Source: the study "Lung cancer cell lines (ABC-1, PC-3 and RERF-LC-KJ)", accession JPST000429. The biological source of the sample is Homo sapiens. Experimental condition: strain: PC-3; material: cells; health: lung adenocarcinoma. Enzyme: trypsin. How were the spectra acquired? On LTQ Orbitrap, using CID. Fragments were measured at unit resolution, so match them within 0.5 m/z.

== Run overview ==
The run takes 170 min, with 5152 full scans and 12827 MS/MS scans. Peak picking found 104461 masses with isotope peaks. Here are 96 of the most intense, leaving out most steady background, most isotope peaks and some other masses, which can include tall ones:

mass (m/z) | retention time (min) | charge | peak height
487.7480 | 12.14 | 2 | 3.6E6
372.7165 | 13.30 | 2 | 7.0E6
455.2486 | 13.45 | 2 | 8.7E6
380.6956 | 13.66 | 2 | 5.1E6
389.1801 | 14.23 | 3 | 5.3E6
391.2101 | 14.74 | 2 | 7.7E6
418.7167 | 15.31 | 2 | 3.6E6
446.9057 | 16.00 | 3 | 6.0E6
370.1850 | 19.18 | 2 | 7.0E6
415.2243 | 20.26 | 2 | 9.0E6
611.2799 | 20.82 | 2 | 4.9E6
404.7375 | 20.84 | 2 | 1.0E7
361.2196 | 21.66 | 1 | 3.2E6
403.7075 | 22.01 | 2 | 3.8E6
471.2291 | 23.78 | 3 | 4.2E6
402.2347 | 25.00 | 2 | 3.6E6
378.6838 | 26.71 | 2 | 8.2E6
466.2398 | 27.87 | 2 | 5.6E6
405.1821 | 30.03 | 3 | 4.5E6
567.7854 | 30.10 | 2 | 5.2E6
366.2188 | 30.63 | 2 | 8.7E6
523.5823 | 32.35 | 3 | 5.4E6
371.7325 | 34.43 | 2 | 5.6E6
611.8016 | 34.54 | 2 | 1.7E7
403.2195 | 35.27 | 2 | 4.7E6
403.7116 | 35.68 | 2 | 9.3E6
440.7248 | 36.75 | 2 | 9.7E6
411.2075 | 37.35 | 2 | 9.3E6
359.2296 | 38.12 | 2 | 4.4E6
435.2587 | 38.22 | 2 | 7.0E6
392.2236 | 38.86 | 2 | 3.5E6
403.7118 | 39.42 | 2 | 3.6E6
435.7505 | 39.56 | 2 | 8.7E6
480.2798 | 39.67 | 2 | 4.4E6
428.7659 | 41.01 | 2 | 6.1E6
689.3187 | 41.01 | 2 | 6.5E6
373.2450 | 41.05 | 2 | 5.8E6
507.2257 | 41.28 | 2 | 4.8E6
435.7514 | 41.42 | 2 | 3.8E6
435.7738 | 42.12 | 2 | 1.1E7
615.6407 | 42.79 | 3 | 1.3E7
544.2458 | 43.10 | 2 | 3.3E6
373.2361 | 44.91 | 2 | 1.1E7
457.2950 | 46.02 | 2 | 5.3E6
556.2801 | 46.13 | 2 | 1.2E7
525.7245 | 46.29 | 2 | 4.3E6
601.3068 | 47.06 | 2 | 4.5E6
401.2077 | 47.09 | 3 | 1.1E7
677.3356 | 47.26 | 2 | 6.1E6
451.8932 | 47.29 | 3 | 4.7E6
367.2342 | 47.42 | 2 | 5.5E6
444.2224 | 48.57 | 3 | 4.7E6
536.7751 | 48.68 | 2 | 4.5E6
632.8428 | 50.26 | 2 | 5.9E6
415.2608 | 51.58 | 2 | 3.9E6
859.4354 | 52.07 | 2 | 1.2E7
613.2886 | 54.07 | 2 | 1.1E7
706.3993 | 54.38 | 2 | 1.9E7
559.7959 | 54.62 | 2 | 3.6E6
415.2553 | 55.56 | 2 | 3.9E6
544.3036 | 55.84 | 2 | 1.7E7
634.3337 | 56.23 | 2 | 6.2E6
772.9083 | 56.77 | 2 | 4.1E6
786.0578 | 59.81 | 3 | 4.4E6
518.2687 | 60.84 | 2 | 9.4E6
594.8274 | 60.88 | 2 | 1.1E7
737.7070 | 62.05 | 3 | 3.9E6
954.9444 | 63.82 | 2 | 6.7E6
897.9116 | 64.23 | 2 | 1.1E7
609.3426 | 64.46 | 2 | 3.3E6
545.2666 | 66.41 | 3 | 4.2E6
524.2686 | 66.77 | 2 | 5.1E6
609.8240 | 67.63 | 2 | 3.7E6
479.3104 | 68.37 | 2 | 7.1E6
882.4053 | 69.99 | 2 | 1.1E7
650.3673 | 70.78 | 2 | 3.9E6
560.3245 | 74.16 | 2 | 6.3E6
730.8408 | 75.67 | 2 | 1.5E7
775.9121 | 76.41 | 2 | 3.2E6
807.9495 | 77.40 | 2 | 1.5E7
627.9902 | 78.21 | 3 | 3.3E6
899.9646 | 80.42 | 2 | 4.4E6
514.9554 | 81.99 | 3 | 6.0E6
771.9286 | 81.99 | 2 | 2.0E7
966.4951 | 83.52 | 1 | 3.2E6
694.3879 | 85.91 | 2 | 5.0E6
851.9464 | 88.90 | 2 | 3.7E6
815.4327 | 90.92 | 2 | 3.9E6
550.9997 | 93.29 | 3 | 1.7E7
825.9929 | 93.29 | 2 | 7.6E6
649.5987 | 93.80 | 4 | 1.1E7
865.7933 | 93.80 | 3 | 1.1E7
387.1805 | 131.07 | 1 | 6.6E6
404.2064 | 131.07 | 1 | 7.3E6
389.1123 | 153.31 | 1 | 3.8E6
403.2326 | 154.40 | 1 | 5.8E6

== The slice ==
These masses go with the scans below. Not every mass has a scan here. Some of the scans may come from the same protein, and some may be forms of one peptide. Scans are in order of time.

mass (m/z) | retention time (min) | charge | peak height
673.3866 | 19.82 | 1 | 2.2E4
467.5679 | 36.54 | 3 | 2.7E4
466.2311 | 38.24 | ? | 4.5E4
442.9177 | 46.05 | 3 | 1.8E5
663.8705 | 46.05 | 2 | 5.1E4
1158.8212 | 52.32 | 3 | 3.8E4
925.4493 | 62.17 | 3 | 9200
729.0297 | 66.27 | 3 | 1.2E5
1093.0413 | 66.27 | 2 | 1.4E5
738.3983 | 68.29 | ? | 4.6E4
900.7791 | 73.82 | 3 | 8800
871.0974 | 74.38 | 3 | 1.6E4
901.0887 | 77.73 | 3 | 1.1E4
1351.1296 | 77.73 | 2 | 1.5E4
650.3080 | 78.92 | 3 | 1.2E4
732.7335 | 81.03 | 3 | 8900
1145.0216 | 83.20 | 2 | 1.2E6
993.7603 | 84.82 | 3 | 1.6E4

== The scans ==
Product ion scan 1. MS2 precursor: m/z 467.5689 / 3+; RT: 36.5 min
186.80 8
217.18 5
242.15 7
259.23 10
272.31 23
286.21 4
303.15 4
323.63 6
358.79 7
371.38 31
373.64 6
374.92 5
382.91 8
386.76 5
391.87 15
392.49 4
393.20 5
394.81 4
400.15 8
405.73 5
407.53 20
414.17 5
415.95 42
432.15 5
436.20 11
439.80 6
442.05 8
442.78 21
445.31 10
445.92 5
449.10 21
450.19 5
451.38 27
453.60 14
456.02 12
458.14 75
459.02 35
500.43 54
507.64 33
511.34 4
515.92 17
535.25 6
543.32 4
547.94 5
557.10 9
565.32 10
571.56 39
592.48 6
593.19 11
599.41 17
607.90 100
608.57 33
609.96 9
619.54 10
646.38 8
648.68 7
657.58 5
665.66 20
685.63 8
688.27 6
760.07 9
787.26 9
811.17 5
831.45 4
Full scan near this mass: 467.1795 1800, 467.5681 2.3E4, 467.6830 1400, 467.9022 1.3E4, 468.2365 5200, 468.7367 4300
Proposed peptide: ADFREPNAEVPR
How sure: secure
Fragment matches: 272.31 is y_2; 371.38 is y_3; 500.43 is y_4; 571.56 is y_5; 685.63 is y_6; 391.87 is y_7(2+); 607.90 is y_10(2+); 665.66 is y_11(2+); 619.54 is b_5; 358.79 is b_6(2+); 415.95 is b_7(2+); 451.38 is b_8(2+); 515.92 is b_9(2+); 565.32 is b_10(2+)

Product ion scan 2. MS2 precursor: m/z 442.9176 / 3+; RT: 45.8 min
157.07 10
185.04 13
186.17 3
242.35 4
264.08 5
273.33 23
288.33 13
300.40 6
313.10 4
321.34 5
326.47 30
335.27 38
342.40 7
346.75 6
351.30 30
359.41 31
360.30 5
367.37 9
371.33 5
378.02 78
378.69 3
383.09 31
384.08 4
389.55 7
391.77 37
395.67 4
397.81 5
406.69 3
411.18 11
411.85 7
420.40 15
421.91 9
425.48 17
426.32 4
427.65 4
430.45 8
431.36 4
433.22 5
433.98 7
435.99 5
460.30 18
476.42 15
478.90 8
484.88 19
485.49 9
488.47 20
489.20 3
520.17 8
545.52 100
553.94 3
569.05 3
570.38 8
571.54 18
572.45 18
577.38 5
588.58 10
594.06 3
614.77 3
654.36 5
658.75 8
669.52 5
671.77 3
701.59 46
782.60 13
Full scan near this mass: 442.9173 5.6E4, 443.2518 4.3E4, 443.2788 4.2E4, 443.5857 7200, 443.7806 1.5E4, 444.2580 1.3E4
Proposed peptide: KLENSPLGEALR
How sure: secure
Fragment matches: 288.33 is y_2; 359.41 is y_3; 488.47 is y_4; 545.52 is y_5; 273.33 is y_5(2+); 421.91 is y_8(2+); 478.90 is y_9(2+); 242.35 is b_2; 371.33 is b_3; 485.49 is b_4; 669.52 is b_6; 335.27 is b_6(2+); 782.60 is b_7; 391.77 is b_7(2+); 420.40 is b_8(2+); 484.88 is b_9(2+); 342.40 is y_3-17; 326.47 is b_6-18(2+); 383.09 is b_7-18(2+); 360.30 is y_3 iso1

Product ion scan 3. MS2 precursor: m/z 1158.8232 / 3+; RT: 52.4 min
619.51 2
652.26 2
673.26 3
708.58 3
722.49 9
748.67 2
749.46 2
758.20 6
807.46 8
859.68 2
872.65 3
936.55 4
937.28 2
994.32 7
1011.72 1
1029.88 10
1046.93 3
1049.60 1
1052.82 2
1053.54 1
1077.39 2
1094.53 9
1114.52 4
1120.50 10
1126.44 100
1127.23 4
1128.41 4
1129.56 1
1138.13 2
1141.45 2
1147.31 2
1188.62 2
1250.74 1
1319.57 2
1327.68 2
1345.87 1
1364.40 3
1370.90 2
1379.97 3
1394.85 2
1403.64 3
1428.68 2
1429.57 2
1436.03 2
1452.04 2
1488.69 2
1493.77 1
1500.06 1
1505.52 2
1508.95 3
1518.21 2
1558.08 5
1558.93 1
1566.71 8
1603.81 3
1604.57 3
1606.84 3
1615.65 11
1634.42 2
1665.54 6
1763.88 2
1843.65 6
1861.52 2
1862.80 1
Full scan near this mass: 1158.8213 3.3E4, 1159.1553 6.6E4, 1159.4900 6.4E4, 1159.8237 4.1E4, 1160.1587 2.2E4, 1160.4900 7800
Proposed peptide: C[+71.0371]GSGPVHISGQHLVAVEEDAES[+79.9663]EDEEEEDVK
How sure: probable
Fragment matches: 1861.52 is y_15; 1094.53 is b_11; 722.49 is b_14(2+); 758.20 is b_15(2+); 807.46 is b_16(2+); 936.55 is b_18(2+); 994.32 is b_19(2+); 1029.88 is b_20(2+); 1364.40 is b_25(2+); 1428.68 is b_26(2+); 1843.65 is y_15-18; 1862.80 is y_16-98; 1379.97 is b_26-98(2+); 1508.95 is b_28-98(2+); 1126.44 is prec-98(3+)

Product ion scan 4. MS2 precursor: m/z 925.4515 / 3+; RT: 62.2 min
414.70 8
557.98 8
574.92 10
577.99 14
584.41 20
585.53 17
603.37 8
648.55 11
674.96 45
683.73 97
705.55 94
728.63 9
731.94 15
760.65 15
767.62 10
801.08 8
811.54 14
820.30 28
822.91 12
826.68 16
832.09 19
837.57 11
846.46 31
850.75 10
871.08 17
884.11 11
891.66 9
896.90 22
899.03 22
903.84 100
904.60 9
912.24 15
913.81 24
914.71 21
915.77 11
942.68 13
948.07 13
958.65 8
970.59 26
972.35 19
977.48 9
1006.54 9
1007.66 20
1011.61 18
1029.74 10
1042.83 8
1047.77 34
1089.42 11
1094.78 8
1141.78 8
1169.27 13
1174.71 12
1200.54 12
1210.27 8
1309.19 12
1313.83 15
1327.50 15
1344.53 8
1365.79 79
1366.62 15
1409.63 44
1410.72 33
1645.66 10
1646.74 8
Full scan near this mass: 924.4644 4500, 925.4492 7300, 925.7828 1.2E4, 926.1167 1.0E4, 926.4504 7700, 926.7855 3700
Proposed peptide: LHMSQHYQSGPVPGTAIN[+0.9840]GTLPLSHM
How sure: favoured
Fragment matches: 584.41 is y_5; 970.59 is y_9; 577.99 is y_11(2+); 1409.63 is y_14; 705.55 is y_14(2+); 832.09 is y_17(2+); 1365.79 is b_12; 683.73 is b_12(2+); 731.94 is b_13(2+); 760.65 is b_14(2+); 846.46 is b_16(2+); 1094.78 is b_9-18; 1141.78 is a_10; 837.57 is y_8-18 or b_16-18(2+); 1366.62 is b_12 iso1; 1410.72 is y_14 iso1

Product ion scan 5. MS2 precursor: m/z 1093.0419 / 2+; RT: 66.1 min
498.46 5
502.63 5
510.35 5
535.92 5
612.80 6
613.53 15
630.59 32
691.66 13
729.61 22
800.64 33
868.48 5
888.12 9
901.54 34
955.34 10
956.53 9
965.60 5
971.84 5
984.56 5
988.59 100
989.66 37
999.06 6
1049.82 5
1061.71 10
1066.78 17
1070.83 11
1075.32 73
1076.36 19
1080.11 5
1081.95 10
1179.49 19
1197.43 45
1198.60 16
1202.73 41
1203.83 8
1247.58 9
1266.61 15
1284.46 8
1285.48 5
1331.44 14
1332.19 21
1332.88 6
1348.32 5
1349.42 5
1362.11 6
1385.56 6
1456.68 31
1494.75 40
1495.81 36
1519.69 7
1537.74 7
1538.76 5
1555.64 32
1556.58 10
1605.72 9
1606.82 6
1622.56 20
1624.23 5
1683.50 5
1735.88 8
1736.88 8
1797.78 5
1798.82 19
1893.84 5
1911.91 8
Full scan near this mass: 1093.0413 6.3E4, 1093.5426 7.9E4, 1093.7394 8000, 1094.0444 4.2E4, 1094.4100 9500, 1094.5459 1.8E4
Proposed peptide: YAGSALQYEDVSTAVQNLQK
How sure: secure
Fragment matches: 630.59 is y_5; 729.61 is y_6; 800.64 is y_7; 901.54 is y_8; 988.59 is y_9; 1202.73 is y_11; 1331.44 is y_12; 1494.75 is y_13; 1622.56 is y_14; 1735.88 is y_15; 868.48 is y_15(2+); 691.66 is b_7; 1197.43 is b_11; 1284.46 is b_12; 1385.56 is b_13; 1456.68 is b_14; 1555.64 is b_15; 1797.78 is b_17; 1605.72 is y_14-17; 965.60 is b_9-18; 1179.49 is b_11-18; 1266.61 is b_12-18; 1537.74 is b_15-18; 955.34 is a_9; 989.66 is y_9 iso1; 1198.60 is b_11 iso1; 1203.83 is y_11 iso1; 1285.48 is b_12 iso1; 1495.81 is y_13 iso1; 1556.58 is b_15 iso1; 1606.82 is y_14-17 iso1; 1736.88 is y_15 iso1

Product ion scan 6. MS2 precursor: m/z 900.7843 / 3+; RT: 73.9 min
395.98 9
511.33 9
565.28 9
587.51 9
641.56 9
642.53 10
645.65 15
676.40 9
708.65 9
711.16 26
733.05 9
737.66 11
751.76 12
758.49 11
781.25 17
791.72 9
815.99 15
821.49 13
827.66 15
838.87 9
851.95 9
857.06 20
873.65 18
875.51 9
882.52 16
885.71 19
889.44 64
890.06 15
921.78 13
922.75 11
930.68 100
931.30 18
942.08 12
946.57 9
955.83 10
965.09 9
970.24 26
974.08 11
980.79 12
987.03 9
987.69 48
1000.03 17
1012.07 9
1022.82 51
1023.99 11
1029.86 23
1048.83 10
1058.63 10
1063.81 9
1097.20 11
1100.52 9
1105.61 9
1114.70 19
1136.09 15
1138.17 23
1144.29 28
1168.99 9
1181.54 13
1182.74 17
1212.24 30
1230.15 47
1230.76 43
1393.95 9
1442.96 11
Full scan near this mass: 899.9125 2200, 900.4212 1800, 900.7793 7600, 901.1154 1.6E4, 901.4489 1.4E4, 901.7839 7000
Proposed peptide: QLGDNEAITQEIVGC[+71.0371]AHLENYALK
How sure: probable
Fragment matches: 1058.63 is y_9; 751.76 is y_13(2+); 815.99 is y_14(2+); 930.68 is y_16(2+); 987.03 is y_17(2+); 1022.82 is y_18(2+); 1144.29 is y_20(2+); 1230.15 is y_22(2+); 1181.54 is b_11-18; 1212.24 is b_22-18(2+)

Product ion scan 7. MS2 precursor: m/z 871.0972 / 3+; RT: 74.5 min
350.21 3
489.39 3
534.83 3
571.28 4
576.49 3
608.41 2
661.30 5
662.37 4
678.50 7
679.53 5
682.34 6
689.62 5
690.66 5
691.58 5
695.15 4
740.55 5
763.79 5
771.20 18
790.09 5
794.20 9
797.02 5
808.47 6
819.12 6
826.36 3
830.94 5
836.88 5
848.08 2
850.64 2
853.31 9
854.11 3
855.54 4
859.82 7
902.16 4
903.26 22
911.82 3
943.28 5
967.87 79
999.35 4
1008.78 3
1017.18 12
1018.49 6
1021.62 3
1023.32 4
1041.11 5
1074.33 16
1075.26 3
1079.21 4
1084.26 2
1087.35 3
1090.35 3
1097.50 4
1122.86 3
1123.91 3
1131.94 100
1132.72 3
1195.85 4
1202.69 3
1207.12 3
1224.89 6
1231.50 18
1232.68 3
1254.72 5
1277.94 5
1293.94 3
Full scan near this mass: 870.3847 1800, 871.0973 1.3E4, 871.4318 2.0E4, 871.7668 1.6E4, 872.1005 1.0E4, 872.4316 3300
Proposed peptide: YWDNVEAFQARPDDLVIATYPK
How sure: secure
Fragment matches: 794.20 is y_14(2+); 903.26 is y_16(2+); 967.87 is y_17(2+); 1074.33 is y_19(2+); 1131.94 is y_20(2+); 350.21 is b_2; 678.50 is b_5; 797.02 is b_13(2+); 1017.18 is b_17(2+) or y_18(2+)

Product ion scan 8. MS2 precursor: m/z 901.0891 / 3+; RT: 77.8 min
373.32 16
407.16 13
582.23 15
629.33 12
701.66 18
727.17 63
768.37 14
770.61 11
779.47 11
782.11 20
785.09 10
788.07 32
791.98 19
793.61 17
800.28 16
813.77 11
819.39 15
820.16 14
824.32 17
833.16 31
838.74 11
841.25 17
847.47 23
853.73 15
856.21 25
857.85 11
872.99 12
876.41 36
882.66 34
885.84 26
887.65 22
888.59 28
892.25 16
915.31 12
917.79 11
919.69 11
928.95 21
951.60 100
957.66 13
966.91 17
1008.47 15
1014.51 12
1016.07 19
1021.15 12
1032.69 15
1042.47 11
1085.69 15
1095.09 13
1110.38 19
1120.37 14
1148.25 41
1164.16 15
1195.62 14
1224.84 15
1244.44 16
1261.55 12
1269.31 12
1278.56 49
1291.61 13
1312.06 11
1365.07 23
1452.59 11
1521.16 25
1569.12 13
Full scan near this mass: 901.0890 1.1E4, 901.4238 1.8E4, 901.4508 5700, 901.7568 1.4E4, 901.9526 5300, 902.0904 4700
Proposed peptide: GSYVTYEPTEGEPSAIVQMESDLAK
How sure: probable
Fragment matches: 793.61 is y_7; 1291.61 is y_12; 788.07 is y_15(2+); 951.60 is y_18(2+); 1016.07 is y_19(2+); 1148.25 is y_21(2+); 407.16 is b_4; 800.28 is b_7; 785.09 is b_15(2+); 841.25 is b_16(2+); 1278.56 is b_24(2+); 1269.31 is b_24-18(2+)

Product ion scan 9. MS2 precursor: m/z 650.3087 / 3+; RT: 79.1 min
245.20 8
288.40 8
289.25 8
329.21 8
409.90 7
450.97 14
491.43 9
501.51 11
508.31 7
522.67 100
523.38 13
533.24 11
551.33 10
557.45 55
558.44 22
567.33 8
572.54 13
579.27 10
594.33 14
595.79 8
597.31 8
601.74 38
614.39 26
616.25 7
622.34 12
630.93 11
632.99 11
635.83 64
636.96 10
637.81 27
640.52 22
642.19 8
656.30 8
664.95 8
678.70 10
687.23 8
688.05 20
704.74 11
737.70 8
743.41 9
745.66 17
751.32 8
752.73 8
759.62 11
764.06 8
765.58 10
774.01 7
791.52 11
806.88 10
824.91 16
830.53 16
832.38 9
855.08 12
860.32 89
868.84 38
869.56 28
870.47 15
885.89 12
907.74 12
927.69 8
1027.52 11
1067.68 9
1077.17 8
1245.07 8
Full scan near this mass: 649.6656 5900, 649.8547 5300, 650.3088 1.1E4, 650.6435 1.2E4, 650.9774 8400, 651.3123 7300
Proposed peptide: QTAIASEDMPNTLTEAEK
How sure: outside chance
Fragment matches: 289.25 is y_5(2+); 791.52 is y_7; 567.33 is y_10(2+); 824.91 is y_15(2+); 860.32 is y_16(2+); 522.67 is b_10(2+); 687.23 is b_13(2+); 737.70 is b_14(2+); 329.21 is y_3-18

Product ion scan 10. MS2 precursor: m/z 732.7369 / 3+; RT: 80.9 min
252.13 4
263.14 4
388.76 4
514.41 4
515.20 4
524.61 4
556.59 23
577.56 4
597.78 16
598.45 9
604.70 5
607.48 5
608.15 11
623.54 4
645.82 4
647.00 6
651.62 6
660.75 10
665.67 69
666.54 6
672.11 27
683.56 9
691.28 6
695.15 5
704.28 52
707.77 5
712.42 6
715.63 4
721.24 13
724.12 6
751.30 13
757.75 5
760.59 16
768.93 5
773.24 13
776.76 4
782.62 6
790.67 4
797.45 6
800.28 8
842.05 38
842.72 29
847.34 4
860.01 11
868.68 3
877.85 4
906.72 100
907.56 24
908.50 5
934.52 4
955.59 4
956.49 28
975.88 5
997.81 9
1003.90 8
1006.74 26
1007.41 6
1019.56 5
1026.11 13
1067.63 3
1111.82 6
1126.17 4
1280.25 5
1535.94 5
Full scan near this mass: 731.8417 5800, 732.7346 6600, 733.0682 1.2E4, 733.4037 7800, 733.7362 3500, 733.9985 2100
Proposed peptide: SPTVEYISAHPHILFMLLK
How sure: secure
Fragment matches: 1111.82 is y_9; 556.59 is y_9(2+); 704.28 is y_12(2+); 760.59 is y_13(2+); 842.05 is y_14(2+); 906.72 is y_15(2+); 956.49 is y_16(2+); 1006.74 is y_17(2+); 514.41 is b_5; 773.24 is b_14(2+); 751.30 is y_13-18(2+); 665.67 is y_17-18(3+); 660.75 is y_11(2+) or b_12(2+)

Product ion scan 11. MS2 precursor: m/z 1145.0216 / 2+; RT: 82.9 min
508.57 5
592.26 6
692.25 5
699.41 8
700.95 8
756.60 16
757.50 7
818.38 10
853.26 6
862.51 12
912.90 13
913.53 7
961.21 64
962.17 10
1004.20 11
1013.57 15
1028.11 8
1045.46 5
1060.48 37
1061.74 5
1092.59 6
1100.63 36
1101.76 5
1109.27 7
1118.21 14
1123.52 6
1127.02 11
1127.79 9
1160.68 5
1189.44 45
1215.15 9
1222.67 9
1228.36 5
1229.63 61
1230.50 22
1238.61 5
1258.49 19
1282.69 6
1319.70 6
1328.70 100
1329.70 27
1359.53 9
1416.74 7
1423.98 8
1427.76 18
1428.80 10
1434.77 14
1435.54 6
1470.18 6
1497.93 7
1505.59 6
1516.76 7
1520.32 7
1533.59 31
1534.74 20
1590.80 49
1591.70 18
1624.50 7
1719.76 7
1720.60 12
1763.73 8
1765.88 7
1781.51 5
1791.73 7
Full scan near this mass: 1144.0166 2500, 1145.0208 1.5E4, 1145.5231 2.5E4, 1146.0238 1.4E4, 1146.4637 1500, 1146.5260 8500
Proposed peptide: not identified

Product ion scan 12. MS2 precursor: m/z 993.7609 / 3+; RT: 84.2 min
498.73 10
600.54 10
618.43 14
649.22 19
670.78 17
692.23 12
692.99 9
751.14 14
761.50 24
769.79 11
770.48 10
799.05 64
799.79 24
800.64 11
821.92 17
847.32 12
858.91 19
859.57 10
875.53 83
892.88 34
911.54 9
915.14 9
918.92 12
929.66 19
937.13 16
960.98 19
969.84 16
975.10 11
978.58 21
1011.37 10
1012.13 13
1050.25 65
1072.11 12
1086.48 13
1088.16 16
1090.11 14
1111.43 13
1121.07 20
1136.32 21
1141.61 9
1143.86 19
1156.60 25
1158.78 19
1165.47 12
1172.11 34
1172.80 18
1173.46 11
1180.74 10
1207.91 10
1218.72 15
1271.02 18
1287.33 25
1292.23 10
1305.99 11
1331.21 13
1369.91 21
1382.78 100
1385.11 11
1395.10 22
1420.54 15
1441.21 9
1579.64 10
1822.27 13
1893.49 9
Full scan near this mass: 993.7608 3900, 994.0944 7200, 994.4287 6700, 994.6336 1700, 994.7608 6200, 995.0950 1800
Proposed peptide: [+42.0106]-MEDSMDM[+15.9949]DMSPLRPQNYLFGC[+71.0371]ELK
How sure: uncertain
Runners-up: [+42.0106]-MEDSMDMDM[+15.9949]SPLRPQNYLFGC[+71.0371]ELK, uncertain
These differ only in where the modification sits.
Fragment matches under the best match: 1382.78 is y_11; 769.79 is y_12(2+); 918.92 is y_15(2+); 1172.80 is y_19(2+); 751.14 is b_6; 799.05 is b_13(2+); 1050.25 is b_17(2+); 1180.74 is b_19(2+); 975.10 is y_16-18(2+)

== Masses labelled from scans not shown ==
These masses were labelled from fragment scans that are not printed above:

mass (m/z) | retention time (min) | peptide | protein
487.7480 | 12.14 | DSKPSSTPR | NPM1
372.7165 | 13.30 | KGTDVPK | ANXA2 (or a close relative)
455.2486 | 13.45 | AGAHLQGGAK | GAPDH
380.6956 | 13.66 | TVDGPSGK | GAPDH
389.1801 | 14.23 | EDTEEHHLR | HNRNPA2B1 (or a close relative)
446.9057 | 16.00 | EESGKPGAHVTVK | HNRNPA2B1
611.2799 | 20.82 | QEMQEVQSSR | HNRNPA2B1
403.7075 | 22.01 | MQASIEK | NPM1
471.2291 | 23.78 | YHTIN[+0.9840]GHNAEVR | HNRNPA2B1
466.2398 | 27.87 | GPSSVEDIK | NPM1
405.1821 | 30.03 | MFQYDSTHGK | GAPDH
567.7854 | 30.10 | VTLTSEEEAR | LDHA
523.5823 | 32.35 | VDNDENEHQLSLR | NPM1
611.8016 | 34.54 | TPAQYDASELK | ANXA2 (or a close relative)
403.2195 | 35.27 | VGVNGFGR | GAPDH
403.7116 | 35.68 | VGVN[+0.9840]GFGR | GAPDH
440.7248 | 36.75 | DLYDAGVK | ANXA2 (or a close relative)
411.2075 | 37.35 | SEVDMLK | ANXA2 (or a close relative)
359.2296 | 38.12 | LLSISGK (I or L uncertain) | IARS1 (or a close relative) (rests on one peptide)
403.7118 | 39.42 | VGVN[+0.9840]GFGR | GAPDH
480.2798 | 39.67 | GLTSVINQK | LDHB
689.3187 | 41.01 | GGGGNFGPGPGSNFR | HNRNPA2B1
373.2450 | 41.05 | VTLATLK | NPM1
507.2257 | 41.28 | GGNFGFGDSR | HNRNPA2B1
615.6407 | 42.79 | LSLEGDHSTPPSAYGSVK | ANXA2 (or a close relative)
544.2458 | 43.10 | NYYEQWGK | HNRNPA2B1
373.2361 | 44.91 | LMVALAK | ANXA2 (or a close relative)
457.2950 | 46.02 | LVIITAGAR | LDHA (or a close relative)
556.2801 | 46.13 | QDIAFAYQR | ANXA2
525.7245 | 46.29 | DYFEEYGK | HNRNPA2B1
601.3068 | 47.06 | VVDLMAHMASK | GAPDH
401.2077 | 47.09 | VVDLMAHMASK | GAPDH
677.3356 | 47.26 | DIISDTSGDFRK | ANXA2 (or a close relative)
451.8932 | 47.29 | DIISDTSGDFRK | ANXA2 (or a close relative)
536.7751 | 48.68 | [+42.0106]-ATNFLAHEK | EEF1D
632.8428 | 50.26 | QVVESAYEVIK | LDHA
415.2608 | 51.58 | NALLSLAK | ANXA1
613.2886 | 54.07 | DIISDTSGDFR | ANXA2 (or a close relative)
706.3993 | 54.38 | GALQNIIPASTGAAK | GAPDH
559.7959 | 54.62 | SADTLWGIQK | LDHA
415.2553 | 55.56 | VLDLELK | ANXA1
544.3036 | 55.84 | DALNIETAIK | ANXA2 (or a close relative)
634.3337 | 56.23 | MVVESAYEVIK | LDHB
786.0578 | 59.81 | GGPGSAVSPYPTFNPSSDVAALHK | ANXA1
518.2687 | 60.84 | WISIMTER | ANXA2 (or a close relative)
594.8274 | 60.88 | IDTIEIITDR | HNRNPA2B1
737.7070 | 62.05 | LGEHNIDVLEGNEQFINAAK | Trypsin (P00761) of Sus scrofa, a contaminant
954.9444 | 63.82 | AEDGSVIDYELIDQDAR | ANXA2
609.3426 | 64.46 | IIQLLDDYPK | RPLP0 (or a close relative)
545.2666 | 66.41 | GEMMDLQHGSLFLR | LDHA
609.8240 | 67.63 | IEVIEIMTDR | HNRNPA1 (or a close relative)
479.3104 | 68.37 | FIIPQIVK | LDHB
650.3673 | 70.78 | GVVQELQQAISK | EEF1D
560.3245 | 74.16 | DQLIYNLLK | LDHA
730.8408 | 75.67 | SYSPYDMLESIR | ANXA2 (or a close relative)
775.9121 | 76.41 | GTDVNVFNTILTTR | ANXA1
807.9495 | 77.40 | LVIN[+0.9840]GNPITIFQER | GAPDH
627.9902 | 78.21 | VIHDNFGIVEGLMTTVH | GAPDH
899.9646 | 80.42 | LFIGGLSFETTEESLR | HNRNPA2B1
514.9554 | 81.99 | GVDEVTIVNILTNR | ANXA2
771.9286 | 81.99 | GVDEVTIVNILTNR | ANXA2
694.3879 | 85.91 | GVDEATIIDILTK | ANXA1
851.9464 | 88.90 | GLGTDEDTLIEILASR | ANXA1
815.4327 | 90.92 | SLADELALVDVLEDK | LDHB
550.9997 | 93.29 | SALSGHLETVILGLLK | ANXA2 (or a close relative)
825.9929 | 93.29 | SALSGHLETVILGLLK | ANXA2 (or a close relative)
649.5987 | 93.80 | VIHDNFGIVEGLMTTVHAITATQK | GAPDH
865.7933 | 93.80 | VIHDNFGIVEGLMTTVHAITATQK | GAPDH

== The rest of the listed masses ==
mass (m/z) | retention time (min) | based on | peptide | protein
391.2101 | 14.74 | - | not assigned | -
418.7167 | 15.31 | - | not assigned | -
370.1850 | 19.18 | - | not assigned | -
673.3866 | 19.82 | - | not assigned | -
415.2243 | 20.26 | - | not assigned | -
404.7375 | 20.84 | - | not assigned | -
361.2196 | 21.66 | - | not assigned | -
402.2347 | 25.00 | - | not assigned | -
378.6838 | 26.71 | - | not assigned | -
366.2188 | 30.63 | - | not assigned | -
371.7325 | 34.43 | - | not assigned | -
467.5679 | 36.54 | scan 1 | ADFREPNAEVPR | OCIAD1
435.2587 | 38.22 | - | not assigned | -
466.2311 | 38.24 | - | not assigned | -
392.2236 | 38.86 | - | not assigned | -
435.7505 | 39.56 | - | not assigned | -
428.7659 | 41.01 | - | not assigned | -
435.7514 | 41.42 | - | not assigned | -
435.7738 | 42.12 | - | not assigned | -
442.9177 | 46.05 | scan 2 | KLENSPLGEALR | OCIAD1
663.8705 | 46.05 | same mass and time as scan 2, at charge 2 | KLENSPLGEALR | OCIAD1
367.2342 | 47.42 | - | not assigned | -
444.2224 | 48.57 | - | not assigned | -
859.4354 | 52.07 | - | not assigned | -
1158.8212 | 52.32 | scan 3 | C[+71.0371]GSGPVHISGQHLVAVEEDAES[+79.9663]EDEEEEDVK | NPM1
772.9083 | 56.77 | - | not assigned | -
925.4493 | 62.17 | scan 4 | LHMSQHYQSGPVPGTAIN[+0.9840]GTLPLSHM (uncertain) | SOX2, if the peptide is right
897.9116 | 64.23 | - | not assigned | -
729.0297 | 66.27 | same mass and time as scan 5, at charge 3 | YAGSALQYEDVSTAVQNLQK | VTA1
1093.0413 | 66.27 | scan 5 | YAGSALQYEDVSTAVQNLQK | VTA1
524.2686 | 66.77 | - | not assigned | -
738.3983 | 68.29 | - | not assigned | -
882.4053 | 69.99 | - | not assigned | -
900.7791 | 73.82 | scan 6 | QLGDNEAITQEIVGC[+71.0371]AHLENYALK | VTA1
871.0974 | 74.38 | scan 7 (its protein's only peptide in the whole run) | YWDNVEAFQARPDDLVIATYPK | SULT1E1 (rests on one peptide)
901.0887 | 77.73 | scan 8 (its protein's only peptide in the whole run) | GSYVTYEPTEGEPSAIVQMESDLAK | SMAGP (rests on one peptide)
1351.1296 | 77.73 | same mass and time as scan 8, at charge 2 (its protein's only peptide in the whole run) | GSYVTYEPTEGEPSAIVQMESDLAK | SMAGP (rests on one peptide)
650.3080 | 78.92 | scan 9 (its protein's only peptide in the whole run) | QTAIASEDMPNTLTEAEK (only a guess) | SPTBN1, if the peptide is right (rests on one peptide)
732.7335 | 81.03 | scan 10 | SPTVEYISAHPHILFMLLK | CAB39L
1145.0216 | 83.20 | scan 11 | not assigned | -
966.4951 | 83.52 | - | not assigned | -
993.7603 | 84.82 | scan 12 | [+42.0106]-MEDSMDM[+15.9949]DMSPLRPQNYLFGC[+71.0371]ELK (site uncertain) | NPM1
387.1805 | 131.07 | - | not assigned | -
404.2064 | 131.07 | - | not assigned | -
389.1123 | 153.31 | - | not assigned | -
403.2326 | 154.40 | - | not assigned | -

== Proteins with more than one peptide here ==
- Scans 1 and 2: 2 peptides of OCIA domain-containing protein 1 (OCIAD1, Q9NX40). These scans cover residues 5-16 and 104-115 of its 245 residues.
- Scans 3 and 12: 2 peptides of Nucleophosmin (NPM1, P06748). These scans cover residues 1-24 and 104-134 of its 294 residues.
- Scans 5 and 6: 2 peptides of Vacuolar protein sorting-associated protein VTA1 homolog (VTA1, Q9NP79). These scans cover residues 73-96 and 278-297 of its 307 residues.